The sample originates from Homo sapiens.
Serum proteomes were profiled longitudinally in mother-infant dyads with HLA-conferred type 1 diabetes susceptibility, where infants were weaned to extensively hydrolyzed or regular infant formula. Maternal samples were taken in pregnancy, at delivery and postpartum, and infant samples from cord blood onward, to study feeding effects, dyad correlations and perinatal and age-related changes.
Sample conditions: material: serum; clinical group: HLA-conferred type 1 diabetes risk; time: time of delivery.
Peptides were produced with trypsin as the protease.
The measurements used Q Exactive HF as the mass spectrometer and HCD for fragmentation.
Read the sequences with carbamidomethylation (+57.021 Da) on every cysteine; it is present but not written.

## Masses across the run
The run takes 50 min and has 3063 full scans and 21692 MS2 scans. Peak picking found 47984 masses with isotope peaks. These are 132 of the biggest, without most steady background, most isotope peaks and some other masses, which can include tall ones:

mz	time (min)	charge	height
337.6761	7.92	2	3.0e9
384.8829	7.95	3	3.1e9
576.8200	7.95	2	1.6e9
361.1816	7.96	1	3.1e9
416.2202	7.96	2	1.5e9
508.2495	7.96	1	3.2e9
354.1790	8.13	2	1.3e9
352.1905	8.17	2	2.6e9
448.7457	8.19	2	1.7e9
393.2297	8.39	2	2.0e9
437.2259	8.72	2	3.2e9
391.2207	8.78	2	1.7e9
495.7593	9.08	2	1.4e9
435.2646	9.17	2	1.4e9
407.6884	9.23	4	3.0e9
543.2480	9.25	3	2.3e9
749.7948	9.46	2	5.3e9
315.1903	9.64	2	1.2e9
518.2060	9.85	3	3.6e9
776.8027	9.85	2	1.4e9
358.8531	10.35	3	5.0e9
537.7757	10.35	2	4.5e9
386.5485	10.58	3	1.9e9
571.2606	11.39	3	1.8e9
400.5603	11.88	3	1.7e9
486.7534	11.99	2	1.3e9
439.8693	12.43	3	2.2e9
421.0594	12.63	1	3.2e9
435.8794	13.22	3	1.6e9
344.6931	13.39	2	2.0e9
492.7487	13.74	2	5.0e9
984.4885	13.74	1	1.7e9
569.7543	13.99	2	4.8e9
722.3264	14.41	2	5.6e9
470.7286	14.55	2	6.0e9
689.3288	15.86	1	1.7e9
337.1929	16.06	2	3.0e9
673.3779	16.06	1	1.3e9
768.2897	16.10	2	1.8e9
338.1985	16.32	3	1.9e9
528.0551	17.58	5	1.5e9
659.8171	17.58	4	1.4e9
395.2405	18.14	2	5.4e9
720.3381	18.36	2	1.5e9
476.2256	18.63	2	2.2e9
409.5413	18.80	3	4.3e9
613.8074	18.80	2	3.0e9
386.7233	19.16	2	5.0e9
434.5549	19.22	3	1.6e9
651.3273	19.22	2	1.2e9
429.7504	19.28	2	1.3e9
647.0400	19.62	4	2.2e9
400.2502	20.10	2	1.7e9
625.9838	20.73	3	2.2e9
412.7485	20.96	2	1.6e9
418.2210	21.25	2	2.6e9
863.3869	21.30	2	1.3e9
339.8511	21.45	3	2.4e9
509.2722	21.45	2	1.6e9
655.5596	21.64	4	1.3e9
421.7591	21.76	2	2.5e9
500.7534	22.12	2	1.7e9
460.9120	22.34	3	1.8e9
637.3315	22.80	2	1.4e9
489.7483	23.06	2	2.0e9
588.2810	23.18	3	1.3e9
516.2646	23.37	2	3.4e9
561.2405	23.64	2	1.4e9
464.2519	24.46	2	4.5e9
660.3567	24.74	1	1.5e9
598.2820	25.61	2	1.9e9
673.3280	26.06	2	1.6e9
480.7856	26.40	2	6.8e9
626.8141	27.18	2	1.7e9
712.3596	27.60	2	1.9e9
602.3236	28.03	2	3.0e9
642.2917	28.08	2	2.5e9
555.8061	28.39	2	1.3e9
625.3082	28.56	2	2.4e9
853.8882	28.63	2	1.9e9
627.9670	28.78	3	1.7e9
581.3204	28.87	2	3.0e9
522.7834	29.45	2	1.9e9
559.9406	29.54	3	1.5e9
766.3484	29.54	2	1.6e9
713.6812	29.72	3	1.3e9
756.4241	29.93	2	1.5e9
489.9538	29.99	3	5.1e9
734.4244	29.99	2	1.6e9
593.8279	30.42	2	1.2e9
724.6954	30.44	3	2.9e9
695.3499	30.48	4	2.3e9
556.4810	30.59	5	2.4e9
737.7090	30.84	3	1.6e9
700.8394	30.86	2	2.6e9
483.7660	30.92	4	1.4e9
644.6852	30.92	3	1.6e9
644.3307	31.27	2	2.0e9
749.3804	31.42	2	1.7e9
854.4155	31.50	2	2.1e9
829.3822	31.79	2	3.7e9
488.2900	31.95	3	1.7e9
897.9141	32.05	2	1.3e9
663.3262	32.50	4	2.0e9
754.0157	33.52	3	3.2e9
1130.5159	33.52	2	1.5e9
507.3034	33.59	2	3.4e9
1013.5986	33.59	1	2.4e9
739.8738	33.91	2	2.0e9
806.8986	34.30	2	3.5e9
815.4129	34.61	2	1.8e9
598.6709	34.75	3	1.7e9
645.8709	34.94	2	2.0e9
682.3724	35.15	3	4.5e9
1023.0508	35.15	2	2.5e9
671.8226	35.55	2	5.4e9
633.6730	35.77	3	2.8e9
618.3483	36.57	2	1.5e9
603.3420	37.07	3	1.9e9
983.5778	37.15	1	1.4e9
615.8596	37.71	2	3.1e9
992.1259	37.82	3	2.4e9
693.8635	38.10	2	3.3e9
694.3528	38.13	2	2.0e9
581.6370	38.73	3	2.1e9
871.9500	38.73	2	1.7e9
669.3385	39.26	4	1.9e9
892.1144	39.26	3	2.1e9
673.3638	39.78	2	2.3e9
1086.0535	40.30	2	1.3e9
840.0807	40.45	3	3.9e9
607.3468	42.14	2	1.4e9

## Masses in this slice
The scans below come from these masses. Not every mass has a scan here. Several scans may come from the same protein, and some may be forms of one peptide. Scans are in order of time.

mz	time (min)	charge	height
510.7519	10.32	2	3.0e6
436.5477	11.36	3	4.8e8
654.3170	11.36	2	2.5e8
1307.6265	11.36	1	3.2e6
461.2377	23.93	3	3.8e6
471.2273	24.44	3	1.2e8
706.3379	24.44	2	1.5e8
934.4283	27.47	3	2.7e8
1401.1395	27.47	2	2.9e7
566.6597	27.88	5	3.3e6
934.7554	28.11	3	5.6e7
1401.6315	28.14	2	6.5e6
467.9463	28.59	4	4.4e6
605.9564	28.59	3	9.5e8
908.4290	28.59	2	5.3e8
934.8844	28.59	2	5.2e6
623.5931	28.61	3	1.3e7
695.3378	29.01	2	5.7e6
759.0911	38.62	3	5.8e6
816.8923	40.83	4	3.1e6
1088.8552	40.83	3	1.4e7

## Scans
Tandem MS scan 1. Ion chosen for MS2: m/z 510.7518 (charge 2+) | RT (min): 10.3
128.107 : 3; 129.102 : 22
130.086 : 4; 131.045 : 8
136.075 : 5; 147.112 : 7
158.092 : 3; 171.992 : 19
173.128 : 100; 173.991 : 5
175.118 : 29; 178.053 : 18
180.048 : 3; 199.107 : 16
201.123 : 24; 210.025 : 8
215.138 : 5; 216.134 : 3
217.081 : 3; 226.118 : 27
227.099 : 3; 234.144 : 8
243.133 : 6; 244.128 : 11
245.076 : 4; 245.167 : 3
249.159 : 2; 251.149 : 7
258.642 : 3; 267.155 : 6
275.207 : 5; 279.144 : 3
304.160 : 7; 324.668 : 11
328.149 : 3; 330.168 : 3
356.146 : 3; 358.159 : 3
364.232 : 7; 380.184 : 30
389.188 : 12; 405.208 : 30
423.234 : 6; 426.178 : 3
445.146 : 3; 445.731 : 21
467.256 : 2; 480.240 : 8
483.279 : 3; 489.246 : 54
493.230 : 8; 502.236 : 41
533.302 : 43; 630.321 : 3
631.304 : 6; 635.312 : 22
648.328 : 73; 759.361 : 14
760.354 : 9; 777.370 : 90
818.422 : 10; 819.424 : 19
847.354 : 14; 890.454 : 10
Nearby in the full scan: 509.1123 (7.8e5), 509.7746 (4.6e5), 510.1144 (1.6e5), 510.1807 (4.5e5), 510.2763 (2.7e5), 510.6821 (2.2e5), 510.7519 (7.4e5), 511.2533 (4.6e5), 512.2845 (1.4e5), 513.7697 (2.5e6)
Rank 1: [Carbamyl]-SLEDKTER
Chance of being right: 90%
Could also be: none found
Source protein: Prothrombin (F2, P00734)
Peak assignments: 131.05 -> b(1), 158.09 -> y(1)-NH3, 175.12 -> y(1), 215.14 -> int LE-CO, 216.13 -> a(2), 217.08 -> int ED-CO, 226.12 -> b(2)-H2O, 243.13 -> int LE, 244.13 -> b(2), 245.08 -> int ED, 258.64 -> y(4)-NH3(2+), 267.16 -> y(4)(2+), 304.16 -> y(2), 324.67 -> y(5)(2+), 358.16 -> int LED, 380.18 -> y(6)-H2O(2+), 389.19 -> y(6)(2+), 405.21 -> y(3), 445.73 -> y(7)(2+), 502.24 -> prec-NH3(2+), 533.30 -> y(4), 630.32 -> y(5)-H2O, 631.30 -> y(5)-NH3, 648.33 -> y(5), 759.36 -> y(6)-H2O, 777.37 -> y(6), 890.45 -> y(7)

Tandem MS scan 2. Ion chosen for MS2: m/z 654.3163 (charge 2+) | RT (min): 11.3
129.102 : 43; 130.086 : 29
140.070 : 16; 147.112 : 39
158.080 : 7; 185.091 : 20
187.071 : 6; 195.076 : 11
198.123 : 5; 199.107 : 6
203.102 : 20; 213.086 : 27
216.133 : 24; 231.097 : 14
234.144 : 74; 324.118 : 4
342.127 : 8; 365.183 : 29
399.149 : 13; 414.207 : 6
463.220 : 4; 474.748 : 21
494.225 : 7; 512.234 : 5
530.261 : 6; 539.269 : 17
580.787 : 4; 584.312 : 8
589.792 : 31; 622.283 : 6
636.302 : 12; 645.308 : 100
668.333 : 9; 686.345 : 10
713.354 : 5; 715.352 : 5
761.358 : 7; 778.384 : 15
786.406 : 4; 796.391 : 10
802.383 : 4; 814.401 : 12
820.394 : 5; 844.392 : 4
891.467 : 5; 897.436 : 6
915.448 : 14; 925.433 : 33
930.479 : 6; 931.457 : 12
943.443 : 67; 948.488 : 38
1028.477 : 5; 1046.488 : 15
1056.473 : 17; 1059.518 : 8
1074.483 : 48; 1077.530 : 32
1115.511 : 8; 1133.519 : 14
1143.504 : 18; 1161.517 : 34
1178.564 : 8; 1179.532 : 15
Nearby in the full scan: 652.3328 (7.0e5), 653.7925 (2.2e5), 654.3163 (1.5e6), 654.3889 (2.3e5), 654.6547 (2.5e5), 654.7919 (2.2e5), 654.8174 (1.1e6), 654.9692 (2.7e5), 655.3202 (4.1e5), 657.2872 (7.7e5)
Rank 1: ETEGLRQEMSK
Chance of being right: 99%
Could also be: none found
Source protein: Apolipoprotein A-I (APOA1, P02647)
Peak assignments: 129.10 -> y(1)-H2O, 130.09 -> y(1)-NH3, 147.11 -> y(1), 187.07 -> int EG, 203.10 -> a(2), 213.09 -> b(2)-H2O, 216.13 -> y(2)-H2O, 231.10 -> b(2), 234.14 -> y(2), 342.13 -> b(3)-H2O, 365.18 -> y(3), 399.15 -> b(4)-H2O, 414.21 -> int RQE, 463.22 -> b(8)-H2O(2+), 474.75 -> y(8)(2+), 494.23 -> y(4), 512.23 -> b(5)-H2O, 530.26 -> y(9)-H2O(2+), 539.27 -> y(9)(2+), 580.79 -> y(10)-H2O(2+), 589.79 -> y(10)(2+), 622.28 -> y(5), 645.31 -> prec-H2O(2+), 668.33 -> b(6)-H2O, 686.35 -> b(6), 761.36 -> y(6)-NH3, 778.38 -> y(6), 786.41 -> a(7), 796.39 -> b(7)-H2O, 814.40 -> b(7), 891.47 -> y(7), 915.45 -> a(8), 925.43 -> b(8)-H2O, 930.48 -> y(8)-H2O, 931.46 -> y(8)-NH3, 943.44 -> b(8), 948.49 -> y(8), 1046.49 -> a(9), 1056.47 -> b(9)-H2O, 1059.52 -> y(9)-H2O, 1074.48 -> b(9), 1077.53 -> y(9), 1133.52 -> a(10), 1143.50 -> b(10)-H2O, 1161.52 -> b(10)

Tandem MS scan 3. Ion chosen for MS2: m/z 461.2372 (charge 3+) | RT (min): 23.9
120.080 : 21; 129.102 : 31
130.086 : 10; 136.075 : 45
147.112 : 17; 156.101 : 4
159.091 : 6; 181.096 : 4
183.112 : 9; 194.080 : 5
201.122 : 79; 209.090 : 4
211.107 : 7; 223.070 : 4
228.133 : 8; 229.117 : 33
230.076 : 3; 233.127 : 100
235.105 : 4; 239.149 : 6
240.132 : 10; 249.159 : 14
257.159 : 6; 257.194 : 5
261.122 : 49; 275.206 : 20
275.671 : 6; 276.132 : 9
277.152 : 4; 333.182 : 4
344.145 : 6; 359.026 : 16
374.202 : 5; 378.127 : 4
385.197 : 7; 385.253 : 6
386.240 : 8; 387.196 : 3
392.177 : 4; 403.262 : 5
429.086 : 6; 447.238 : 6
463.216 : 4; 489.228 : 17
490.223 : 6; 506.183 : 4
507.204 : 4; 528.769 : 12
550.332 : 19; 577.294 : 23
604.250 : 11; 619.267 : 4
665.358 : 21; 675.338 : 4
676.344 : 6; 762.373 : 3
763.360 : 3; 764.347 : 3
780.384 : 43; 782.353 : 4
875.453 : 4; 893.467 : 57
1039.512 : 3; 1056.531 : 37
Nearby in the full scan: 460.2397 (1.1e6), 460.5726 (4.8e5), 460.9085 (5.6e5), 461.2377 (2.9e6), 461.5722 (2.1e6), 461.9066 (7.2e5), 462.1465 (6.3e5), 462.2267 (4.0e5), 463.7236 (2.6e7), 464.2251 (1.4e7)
Rank 1: VQ[Deamidated]PYLDDFQKK
Chance of being right: 98%
Could also be: none found
Source protein: Apolipoprotein A-I (APOA1, P02647)
Peak assignments: 120.08 -> immonium F, 129.10 -> y(1)-H2O, 130.09 -> y(1)-NH3, 136.08 -> immonium Y, 147.11 -> y(1), 201.12 -> a(2), 211.11 -> b(2)-H2O, 229.12 -> b(2), 233.13 -> int PY-CO, 249.16 -> int YL-CO, 257.16 -> int QK, 257.19 -> y(2)-H2O, 261.12 -> int PY, 275.21 -> y(2), 275.67 -> y(4)(2+), 276.13 -> int FQ, 277.15 -> int YL, 333.18 -> y(5)(2+), 344.15 -> int LDD, 378.13 -> int DDF, 385.20 -> y(9)(3+), 385.25 -> y(3)-H2O, 386.24 -> y(3)-NH3, 392.18 -> int YLD, 403.26 -> y(3), 447.24 -> y(7)(2+), 489.23 -> b(4), 506.18 -> int DDFQ, 507.20 -> int YLDD, 528.77 -> y(8)(2+), 550.33 -> y(4), 577.29 -> y(9)(2+), 665.36 -> y(5), 762.37 -> y(6)-H2O, 763.36 -> y(6)-NH3, 780.38 -> y(6), 875.45 -> y(7)-H2O, 893.47 -> y(7), 1039.51 -> y(8)-NH3, 1056.53 -> y(8)

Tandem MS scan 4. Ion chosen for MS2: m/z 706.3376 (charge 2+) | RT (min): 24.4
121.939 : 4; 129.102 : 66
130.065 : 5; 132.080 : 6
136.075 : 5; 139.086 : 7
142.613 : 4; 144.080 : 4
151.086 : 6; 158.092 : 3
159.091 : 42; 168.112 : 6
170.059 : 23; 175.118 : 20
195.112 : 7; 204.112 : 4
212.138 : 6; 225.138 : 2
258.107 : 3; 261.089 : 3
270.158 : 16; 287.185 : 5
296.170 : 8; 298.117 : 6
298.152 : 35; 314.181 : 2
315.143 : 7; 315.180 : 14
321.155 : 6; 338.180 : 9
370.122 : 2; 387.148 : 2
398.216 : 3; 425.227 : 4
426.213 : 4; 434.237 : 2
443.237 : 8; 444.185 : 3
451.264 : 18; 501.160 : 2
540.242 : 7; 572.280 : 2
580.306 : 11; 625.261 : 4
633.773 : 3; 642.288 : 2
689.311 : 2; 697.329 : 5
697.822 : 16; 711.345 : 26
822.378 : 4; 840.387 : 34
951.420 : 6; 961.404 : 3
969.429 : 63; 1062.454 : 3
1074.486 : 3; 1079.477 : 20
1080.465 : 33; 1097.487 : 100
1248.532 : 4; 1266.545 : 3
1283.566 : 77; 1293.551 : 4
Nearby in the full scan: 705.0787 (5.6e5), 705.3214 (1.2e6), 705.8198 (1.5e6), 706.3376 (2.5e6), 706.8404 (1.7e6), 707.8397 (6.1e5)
Rank 1: KWQEEMELYR
Chance of being right: 99%
Could also be: none found
Source protein: Apolipoprotein A-I (APOA1, P02647)
Peak assignments: 136.08 -> immonium Y, 158.09 -> y(1)-NH3, 159.09 -> immonium W, 175.12 -> y(1), 258.11 -> int QE, 261.09 -> int EM, 287.19 -> a(2), 298.15 -> b(2)-NH3, 315.14 -> int WQ, 315.18 -> b(2), 321.16 -> y(2)-NH3, 338.18 -> y(2), 387.15 -> int QEE, 425.23 -> b(3)-H2O, 426.21 -> b(3)-NH3, 434.24 -> y(3)-NH3, 443.24 -> b(3), 444.19 -> int WQE, 451.26 -> y(3), 540.24 -> y(8)-H2O(2+), 572.28 -> b(4), 580.31 -> y(4), 633.77 -> y(9)-NH3(2+), 642.29 -> y(9)(2+), 697.33 -> prec-H2O(2+), 697.82 -> prec-NH3(2+), 711.35 -> y(5), 822.38 -> y(6)-H2O, 840.39 -> y(6), 951.42 -> y(7)-H2O, 961.40 -> b(7), 969.43 -> y(7), 1074.49 -> b(8), 1079.48 -> y(8)-H2O, 1080.47 -> y(8)-NH3, 1097.49 -> y(8), 1266.55 -> y(9)-NH3, 1283.57 -> y(9)

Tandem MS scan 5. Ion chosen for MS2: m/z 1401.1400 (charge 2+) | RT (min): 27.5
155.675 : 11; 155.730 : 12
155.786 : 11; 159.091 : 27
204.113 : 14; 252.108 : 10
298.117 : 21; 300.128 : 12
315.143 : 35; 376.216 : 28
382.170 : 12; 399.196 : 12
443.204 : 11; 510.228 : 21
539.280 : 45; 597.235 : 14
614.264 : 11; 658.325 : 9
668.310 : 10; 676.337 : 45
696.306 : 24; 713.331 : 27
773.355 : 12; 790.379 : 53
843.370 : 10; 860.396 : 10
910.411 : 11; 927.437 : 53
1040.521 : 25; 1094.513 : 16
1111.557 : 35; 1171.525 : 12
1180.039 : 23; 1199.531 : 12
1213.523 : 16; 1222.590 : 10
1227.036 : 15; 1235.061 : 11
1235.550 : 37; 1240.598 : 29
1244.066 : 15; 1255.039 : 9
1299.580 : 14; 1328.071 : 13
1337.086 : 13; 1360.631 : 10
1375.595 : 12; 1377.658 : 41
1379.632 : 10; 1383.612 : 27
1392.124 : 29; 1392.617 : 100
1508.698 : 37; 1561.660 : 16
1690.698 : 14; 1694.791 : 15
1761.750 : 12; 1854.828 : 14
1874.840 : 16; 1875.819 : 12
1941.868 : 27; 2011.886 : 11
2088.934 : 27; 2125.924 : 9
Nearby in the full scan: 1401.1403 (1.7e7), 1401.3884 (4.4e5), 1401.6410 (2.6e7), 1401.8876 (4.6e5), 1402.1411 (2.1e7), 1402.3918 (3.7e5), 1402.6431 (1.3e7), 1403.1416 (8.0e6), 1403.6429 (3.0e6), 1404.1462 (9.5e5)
Rank 1: WQQGNVFSCSVMHEALHNHYTQK
Chance of being right: 99%
Could also be: none found
Source protein: Immunoglobulin gamma-1 heavy chain (P0DOX5) (or a close relative)
Peak assignments: 159.09 -> immonium W, 252.11 -> int HN, 298.12 -> b(2)-NH3, 300.13 -> int QGN, 315.14 -> b(2), 376.22 -> y(3), 399.20 -> int QGNV, 443.20 -> b(3), 539.28 -> y(4), 597.24 -> b(5)-NH3, 614.26 -> b(5), 658.33 -> y(5)-H2O, 676.34 -> y(5), 696.31 -> b(6)-NH3, 713.33 -> b(6), 773.36 -> y(6)-NH3, 790.38 -> y(6), 843.37 -> b(7)-NH3, 860.40 -> b(7), 910.41 -> y(7)-NH3, 927.44 -> y(7), 1040.52 -> y(8), 1111.56 -> y(9), 1171.53 -> y(20)-NH3(2+), 1180.04 -> y(20)(2+), 1213.52 -> b(20)(2+), 1222.59 -> y(10)-H2O, 1235.06 -> y(21)-H2O(2+), 1235.55 -> y(21)-NH3(2+), 1240.60 -> y(10), 1244.07 -> y(21)(2+), 1255.04 -> b(21)-H2O(2+), 1299.58 -> y(22)-NH3(2+), 1328.07 -> b(22)(2+), 1360.63 -> y(11)-NH3, 1377.66 -> y(11), 1392.12 -> prec-H2O(2+), 1392.62 -> prec-NH3(2+), 1508.70 -> y(12), 1561.66 -> b(13), 1690.70 -> b(14), 1694.79 -> y(14), 1761.75 -> b(15), 1854.83 -> y(15), 1941.87 -> y(16), 2011.89 -> b(17), 2088.93 -> y(17), 2125.92 -> b(18)

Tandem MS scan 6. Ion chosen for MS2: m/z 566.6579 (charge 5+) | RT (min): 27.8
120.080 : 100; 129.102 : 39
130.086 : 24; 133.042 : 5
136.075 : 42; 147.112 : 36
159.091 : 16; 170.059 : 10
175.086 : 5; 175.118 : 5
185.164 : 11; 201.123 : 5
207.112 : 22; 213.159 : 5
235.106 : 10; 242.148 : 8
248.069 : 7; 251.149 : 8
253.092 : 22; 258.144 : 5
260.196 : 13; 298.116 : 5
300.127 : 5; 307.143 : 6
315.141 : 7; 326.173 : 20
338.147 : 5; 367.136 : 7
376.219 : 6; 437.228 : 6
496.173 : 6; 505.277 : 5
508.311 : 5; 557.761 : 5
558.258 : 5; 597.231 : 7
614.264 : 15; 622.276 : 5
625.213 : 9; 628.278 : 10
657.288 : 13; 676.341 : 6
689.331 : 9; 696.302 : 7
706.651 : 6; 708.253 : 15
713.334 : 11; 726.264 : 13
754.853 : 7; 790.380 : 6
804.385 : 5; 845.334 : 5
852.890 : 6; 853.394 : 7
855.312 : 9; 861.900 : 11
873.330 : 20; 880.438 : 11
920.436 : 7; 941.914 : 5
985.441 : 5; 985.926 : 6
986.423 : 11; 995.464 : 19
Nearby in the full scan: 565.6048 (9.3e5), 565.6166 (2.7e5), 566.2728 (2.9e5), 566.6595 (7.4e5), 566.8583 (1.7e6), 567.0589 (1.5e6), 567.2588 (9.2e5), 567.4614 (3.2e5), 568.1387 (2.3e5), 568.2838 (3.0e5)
Against scan 5, this peptide measures about 27.99 Da heavier. Recurring here: that scan's b(2), b(5), b(6), y(3), y(5) and y(6).
Rank 1: WQQGNVFSCS[Formyl]VMHEALHNHYTQK
Chance of being right: 90%
Could also be: none found
Source protein: Immunoglobulin gamma-1 heavy chain (P0DOX5) (or a close relative)
Peak assignments: 120.08 -> immonium F, 129.10 -> y(1)-H2O, 130.09 -> y(1)-NH3, 133.04 -> immonium C(cam), 136.08 -> immonium Y, 147.11 -> y(1), 159.09 -> immonium W, 207.11 -> int FS-CO, 235.11 -> int FS, 248.07 -> int SC, 251.15 -> int LH, 258.14 -> y(2)-NH3, 298.12 -> b(2)-NH3, 300.13 -> int QGN, 315.14 -> b(2), 338.15 -> int HEA, 376.22 -> y(3), 597.23 -> b(5)-NH3, 614.26 -> b(5), 628.28 -> y(15)(3+), 657.29 -> y(16)(3+), 676.34 -> y(5), 689.33 -> y(11)(2+), 696.30 -> b(6)-NH3, 713.33 -> b(6), 754.85 -> y(12)(2+), 790.38 -> y(6), 804.39 -> y(13)(2+), 852.89 -> y(14)-H2O(2+), 853.39 -> y(14)-NH3(2+), 861.90 -> y(14)(2+), 941.91 -> y(15)(2+), 985.44 -> y(16)(2+)

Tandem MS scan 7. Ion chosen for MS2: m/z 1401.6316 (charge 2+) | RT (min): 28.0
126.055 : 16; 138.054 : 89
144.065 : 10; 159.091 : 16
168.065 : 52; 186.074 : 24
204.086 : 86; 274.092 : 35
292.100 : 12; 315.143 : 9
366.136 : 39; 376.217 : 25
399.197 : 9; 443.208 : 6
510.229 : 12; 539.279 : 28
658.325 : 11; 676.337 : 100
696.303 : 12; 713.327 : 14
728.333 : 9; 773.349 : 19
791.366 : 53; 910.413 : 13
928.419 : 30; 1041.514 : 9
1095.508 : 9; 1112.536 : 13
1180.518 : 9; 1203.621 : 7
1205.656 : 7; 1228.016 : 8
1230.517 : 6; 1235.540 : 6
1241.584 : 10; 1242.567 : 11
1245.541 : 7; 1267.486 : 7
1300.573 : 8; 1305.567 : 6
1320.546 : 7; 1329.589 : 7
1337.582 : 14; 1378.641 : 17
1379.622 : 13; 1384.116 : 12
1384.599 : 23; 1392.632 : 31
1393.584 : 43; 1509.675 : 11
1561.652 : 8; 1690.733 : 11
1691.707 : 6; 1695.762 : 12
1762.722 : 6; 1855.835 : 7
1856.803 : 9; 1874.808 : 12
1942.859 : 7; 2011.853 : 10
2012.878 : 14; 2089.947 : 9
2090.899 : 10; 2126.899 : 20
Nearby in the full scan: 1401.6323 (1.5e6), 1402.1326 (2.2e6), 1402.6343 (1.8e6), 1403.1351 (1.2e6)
Relative to scan 5, the neutral mass is about 0.98 Da heavier. The peaks in common include that scan's b(3), b(6), b(13), b(14), b(17), y(3), y(4) and y(5). Moved by the same mass: that scan's b(18) to 2126.90, y(6) to 791.37, y(7) to 928.42, y(8) to 1041.51, y(9) to 1112.54.
Rank 1: WQQGNVFSCSVMHEALHN[Deamidated]HYTQK
Chance of being right: 99%
Could also be: none found
Source protein: Immunoglobulin gamma-1 heavy chain (P0DOX5) (or a close relative)
Peak assignments: 159.09 -> immonium W, 315.14 -> b(2), 376.22 -> y(3), 399.20 -> int QGNV, 443.21 -> b(3), 539.28 -> y(4), 658.33 -> y(5)-H2O, 676.34 -> y(5), 696.30 -> b(6)-NH3, 713.33 -> b(6), 773.35 -> y(6)-H2O, 791.37 -> y(6), 910.41 -> y(7)-H2O, 928.42 -> y(7), 1041.51 -> y(8), 1095.51 -> y(9)-NH3, 1112.54 -> y(9), 1180.52 -> y(20)(2+), 1235.54 -> y(21)-H2O(2+), 1241.58 -> y(10), 1378.64 -> y(11), 1392.63 -> prec-H2O(2+), 1509.68 -> y(12), 1561.65 -> b(13), 1690.73 -> b(14), 1695.76 -> y(14), 1855.84 -> y(15), 1856.80 -> b(16)-H2O, 1874.81 -> b(16), 1942.86 -> y(16), 2011.85 -> b(17), 2089.95 -> y(17), 2126.90 -> b(18)

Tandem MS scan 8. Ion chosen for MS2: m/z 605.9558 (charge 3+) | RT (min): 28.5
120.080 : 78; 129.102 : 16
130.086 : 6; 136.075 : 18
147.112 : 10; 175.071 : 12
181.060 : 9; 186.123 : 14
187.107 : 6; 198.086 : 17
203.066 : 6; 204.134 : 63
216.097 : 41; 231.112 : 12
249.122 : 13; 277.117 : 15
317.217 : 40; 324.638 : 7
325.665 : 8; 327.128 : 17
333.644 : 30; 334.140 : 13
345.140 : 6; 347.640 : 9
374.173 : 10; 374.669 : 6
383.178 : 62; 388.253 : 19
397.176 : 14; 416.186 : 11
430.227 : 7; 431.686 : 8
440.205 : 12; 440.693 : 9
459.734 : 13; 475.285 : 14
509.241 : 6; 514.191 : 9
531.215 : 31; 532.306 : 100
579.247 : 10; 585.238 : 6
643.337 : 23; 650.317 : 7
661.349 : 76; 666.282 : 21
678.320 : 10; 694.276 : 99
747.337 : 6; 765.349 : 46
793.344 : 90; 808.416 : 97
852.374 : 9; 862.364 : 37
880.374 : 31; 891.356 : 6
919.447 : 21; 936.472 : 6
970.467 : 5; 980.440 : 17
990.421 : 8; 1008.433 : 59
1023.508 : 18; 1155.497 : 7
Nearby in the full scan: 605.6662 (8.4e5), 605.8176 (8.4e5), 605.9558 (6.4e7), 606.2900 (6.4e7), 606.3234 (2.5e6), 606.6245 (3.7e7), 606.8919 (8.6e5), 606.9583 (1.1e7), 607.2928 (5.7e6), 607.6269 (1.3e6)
Rank 1: DSGRDYVSQFEGSALGK
Chance of being right: 99%
Could also be: none found
Source protein: Apolipoprotein A-I (APOA1, P02647)
Peak assignments: 120.08 -> immonium F, 129.10 -> y(1)-H2O, 130.09 -> y(1)-NH3, 136.08 -> immonium Y, 147.11 -> y(1), 175.07 -> a(2), 186.12 -> y(2)-H2O, 187.11 -> y(2)-NH3, 198.09 -> int SQ-H2O, 203.07 -> b(2), 204.13 -> y(2), 216.10 -> int SQ, 249.12 -> int FE-CO, 277.12 -> int FE, 317.22 -> y(3), 334.14 -> int FEG, 345.14 -> int EGSA, 347.64 -> b(6)(2+), 388.25 -> y(4), 397.18 -> b(7)(2+), 416.19 -> b(4), 431.69 -> b(8)-H2O(2+), 440.69 -> b(8)(2+), 459.73 -> y(9)-H2O(2+), 475.29 -> y(5), 514.19 -> b(5)-NH3, 531.22 -> b(5), 532.31 -> y(6), 661.35 -> y(7), 666.28 -> a(6), 694.28 -> b(6), 765.35 -> a(7), 793.34 -> b(7), 808.42 -> y(8), 862.36 -> b(8)-H2O, 880.37 -> b(8), 919.45 -> y(9)-NH3, 936.47 -> y(9), 980.44 -> a(9), 990.42 -> b(9)-H2O, 1008.43 -> b(9), 1023.51 -> y(10), 1155.50 -> b(10)

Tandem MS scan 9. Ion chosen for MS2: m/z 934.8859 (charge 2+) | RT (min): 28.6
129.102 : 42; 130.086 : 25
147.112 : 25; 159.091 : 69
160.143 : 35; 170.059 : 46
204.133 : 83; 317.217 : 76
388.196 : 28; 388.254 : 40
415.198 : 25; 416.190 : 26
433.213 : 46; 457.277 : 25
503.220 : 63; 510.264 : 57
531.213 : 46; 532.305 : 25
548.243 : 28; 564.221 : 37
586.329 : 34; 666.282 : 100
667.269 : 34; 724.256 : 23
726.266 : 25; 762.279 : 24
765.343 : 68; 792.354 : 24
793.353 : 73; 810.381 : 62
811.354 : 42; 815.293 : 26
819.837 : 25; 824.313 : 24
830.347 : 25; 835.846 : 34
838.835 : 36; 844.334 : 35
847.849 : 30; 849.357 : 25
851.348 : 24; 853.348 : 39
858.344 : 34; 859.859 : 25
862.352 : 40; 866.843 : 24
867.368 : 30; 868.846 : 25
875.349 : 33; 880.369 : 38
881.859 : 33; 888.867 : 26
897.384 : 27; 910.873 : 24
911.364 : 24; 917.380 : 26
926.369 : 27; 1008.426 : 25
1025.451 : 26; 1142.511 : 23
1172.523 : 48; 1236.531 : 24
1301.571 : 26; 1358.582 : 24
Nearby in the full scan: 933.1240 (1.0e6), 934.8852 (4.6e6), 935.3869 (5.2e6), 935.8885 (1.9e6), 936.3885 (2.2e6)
Against scan 8, this peptide measures about 52.91 Da heavier. The peaks in common include scan 8's b(7), b(8), b(9), y(1), y(2), y(3), y(4) and y(6).
Rank 1: DSGRDYVSQFEGSALGK and an iron(III) ion in place of three protons (+52.911 Da), position not fixed by the fragments
Chance of being right: 90%
Could also be: none found
Source protein: Apolipoprotein A-I (APOA1, P02647)
Peak assignments: 129.10 -> y(1)-H2O, 130.09 -> y(1)-NH3, 147.11 -> y(1), 204.13 -> y(2), 317.22 -> y(3), 388.25 -> y(4), 416.19 -> b(4), 457.28 -> y(5)-H2O, 503.22 -> a(5), 531.21 -> b(5), 532.31 -> y(6), 793.35 -> b(7), 824.31 -> b(15)-H2O(2+), 862.35 -> b(8)-H2O, 868.85 -> y(16)-NH3(2+), 880.37 -> b(8), 926.37 -> prec-NH3(2+), 1008.43 -> b(9)

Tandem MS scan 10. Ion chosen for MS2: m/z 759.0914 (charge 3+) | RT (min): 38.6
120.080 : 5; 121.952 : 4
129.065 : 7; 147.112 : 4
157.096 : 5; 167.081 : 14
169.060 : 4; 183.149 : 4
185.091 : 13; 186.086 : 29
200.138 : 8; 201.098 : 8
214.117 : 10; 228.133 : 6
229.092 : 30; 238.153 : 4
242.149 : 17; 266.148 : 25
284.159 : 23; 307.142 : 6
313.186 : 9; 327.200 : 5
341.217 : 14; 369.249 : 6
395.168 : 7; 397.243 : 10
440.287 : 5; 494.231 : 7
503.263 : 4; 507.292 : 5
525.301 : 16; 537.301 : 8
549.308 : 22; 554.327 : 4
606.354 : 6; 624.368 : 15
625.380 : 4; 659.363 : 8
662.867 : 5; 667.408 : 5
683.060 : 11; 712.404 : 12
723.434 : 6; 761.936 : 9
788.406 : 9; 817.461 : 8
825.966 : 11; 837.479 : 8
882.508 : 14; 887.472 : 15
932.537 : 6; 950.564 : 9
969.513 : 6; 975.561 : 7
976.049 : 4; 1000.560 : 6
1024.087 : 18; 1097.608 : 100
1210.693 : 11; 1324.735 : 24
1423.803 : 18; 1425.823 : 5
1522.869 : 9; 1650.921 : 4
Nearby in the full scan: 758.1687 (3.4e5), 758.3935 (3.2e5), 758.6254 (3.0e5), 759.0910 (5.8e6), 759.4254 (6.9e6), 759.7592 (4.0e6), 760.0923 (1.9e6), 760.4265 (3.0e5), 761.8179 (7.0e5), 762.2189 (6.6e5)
Rank 1: [Carbamyl]-GQPSVLQVVNLPIVERPVCK
Chance of being right: 85%
Could also be: none found
Source protein: Prothrombin (F2, P00734)
Peak assignments: 147.11 -> y(1), 157.10 -> int PS-CO, 167.08 -> int PS-H2O, 185.09 -> int PS, 200.14 -> int QV-CO, 201.10 -> a(2), 214.12 -> int VN, 228.13 -> int QV, 229.09 -> b(2), 242.15 -> int LQ, 266.15 -> int PSV-H2O, 284.16 -> int PSV, 307.14 -> y(2), 313.19 -> int VVN, 327.20 -> int QVV, 341.22 -> int VLQ, 395.17 -> b(4)-H2O, 397.24 -> int PSVL, 440.29 -> int VLQV, 494.23 -> b(5)-H2O, 503.26 -> y(4), 525.30 -> int PSVLQ, 549.31 -> y(9)(2+), 624.37 -> int PSVLQV, 659.36 -> y(5), 662.87 -> y(11)(2+), 683.06 -> y(18)(3+), 712.40 -> y(12)(2+), 761.94 -> y(13)(2+), 788.41 -> y(6), 817.46 -> y(14)-NH3(2+), 825.97 -> y(14)(2+), 882.51 -> y(15)(2+), 887.47 -> y(7), 975.56 -> y(17)(2+), 976.05 -> b(18)-H2O(2+), 1000.56 -> y(8), 1024.09 -> y(18)(2+), 1097.61 -> y(9), 1210.69 -> y(10), 1324.74 -> y(11), 1423.80 -> y(12), 1522.87 -> y(13), 1650.92 -> y(14)

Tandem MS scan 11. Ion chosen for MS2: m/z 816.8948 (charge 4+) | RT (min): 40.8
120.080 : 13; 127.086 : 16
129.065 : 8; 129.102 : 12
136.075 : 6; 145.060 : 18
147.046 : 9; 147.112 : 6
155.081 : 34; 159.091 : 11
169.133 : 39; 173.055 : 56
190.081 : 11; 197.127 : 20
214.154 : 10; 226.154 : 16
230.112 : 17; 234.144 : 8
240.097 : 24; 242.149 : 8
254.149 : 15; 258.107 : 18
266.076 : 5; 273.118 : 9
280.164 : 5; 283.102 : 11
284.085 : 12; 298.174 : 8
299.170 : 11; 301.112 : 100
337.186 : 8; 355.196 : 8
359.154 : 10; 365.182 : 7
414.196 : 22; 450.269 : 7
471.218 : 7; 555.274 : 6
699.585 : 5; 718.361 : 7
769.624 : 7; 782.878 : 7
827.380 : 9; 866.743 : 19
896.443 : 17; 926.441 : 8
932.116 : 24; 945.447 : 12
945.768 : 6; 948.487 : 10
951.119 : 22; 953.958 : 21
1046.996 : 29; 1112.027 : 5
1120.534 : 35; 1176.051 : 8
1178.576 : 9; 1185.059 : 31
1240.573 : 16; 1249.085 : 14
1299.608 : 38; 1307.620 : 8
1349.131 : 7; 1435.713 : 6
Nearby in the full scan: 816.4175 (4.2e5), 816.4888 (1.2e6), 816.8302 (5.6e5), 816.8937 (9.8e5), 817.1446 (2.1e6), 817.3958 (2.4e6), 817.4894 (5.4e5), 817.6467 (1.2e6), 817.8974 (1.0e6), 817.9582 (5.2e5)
Relative to scan 2, the neutral mass is about 1956.93 Da heavier. Shared peaks include that scan's y(1), y(2), y(3) and y(8).
Rank 1: [Carbamyl]-EQLGPVTQEFWDNLEKETEGLRQEMSK
Chance of being right: 90%
Could also be: none found
Source protein: Apolipoprotein A-I (APOA1, P02647)
Peak assignments: 120.08 -> immonium F, 127.09 -> int GP-CO, 129.10 -> y(1)-H2O, 145.06 -> a(1), 147.11 -> y(1), 155.08 -> int GP, 159.09 -> immonium W, 169.13 -> int PV-CO, 173.06 -> b(1), 197.13 -> int PV, 214.15 -> int QL-CO, 230.11 -> int TQ, 234.14 -> y(2), 240.10 -> int QE-H2O, 242.15 -> int QL, 254.15 -> int GPV, 258.11 -> int QE, 273.12 -> a(2), 280.16 -> int PVT-H2O, 283.10 -> b(2)-H2O, 284.09 -> b(2)-NH3, 298.17 -> int PVT, 299.17 -> int QLG, 301.11 -> b(2), 355.20 -> int GPVT, 359.15 -> int TQE, 365.18 -> y(3), 414.20 -> b(3), 471.22 -> b(4), 555.27 -> int PVTQE, 718.36 -> y(12)(2+), 782.88 -> y(13)(2+), 866.74 -> y(21)(3+), 896.44 -> b(8), 932.12 -> y(23)(3+), 945.45 -> y(16)-NH3(2+), 948.49 -> y(8), 951.12 -> y(24)(3+), 953.96 -> y(16)(2+), 1047.00 -> y(17)(2+), 1112.03 -> y(18)-NH3(2+), 1120.53 -> y(18)(2+), 1176.05 -> y(19)-H2O(2+), 1178.58 -> y(10), 1185.06 -> y(19)(2+), 1240.57 -> y(20)-NH3(2+), 1249.09 -> y(20)(2+), 1299.61 -> y(21)(2+), 1307.62 -> y(11), 1349.13 -> y(22)(2+), 1435.71 -> y(12)

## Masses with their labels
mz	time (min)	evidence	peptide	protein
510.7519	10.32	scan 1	[Carbamyl]-SLEDKTER	F2
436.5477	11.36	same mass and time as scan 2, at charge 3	ETEGLRQEMSK	APOA1
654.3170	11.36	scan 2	ETEGLRQEMSK	APOA1
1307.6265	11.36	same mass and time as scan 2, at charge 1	ETEGLRQEMSK	APOA1
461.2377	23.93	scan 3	VQ[Deamidated]PYLDDFQKK	APOA1
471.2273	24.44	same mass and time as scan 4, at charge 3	KWQEEMELYR	APOA1
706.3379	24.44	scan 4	KWQEEMELYR	APOA1
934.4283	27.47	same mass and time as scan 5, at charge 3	WQQGNVFSCSVMHEALHNHYTQK	Immunoglobulin gamma-1 heavy chain (P0DOX5) (or a close relative)
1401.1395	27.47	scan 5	WQQGNVFSCSVMHEALHNHYTQK	Immunoglobulin gamma-1 heavy chain (P0DOX5) (or a close relative)
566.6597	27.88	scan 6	WQQGNVFSCS[Formyl]VMHEALHNHYTQK	Immunoglobulin gamma-1 heavy chain (P0DOX5) (or a close relative)
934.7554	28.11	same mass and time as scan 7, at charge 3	WQQGNVFSCSVMHEALHN[Deamidated]HYTQK	Immunoglobulin gamma-1 heavy chain (P0DOX5) (or a close relative)
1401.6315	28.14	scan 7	WQQGNVFSCSVMHEALHN[Deamidated]HYTQK	Immunoglobulin gamma-1 heavy chain (P0DOX5) (or a close relative)
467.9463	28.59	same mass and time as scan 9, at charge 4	DSGRDYVSQFEGSALGK plus an iron(III) ion in place of three protons (+52.911 Da), site not determined	APOA1
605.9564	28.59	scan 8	DSGRDYVSQFEGSALGK	APOA1
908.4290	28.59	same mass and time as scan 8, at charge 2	DSGRDYVSQFEGSALGK	APOA1
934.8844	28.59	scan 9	DSGRDYVSQFEGSALGK with an iron(III) ion in place of three protons (+52.911 Da) (unlocalised)	APOA1
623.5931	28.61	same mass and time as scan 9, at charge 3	DSGRDYVSQFEGSALGK, carrying an iron(III) ion in place of three protons (+52.911 Da) at an undetermined site	APOA1
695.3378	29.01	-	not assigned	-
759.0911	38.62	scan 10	[Carbamyl]-GQPSVLQVVNLPIVERPVCK	F2
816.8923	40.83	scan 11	[Carbamyl]-EQLGPVTQEFWDNLEKETEGLRQEMSK	APOA1
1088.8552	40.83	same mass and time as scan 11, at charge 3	[Carbamyl]-EQLGPVTQEFWDNLEKETEGLRQEMSK	APOA1

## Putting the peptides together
- Scans 1 and 10: 2 peptides of Prothrombin (F2, P00734). These scans cover residues 346-353 and 518-537 of its 622 residues.
- Scans 2, 3, 4, 8, 9 and 11: 5 peptides of Apolipoprotein A-I (APOA1, P02647). These scans cover residues 48-64, 86-112 and 121-140 of its 267 residues.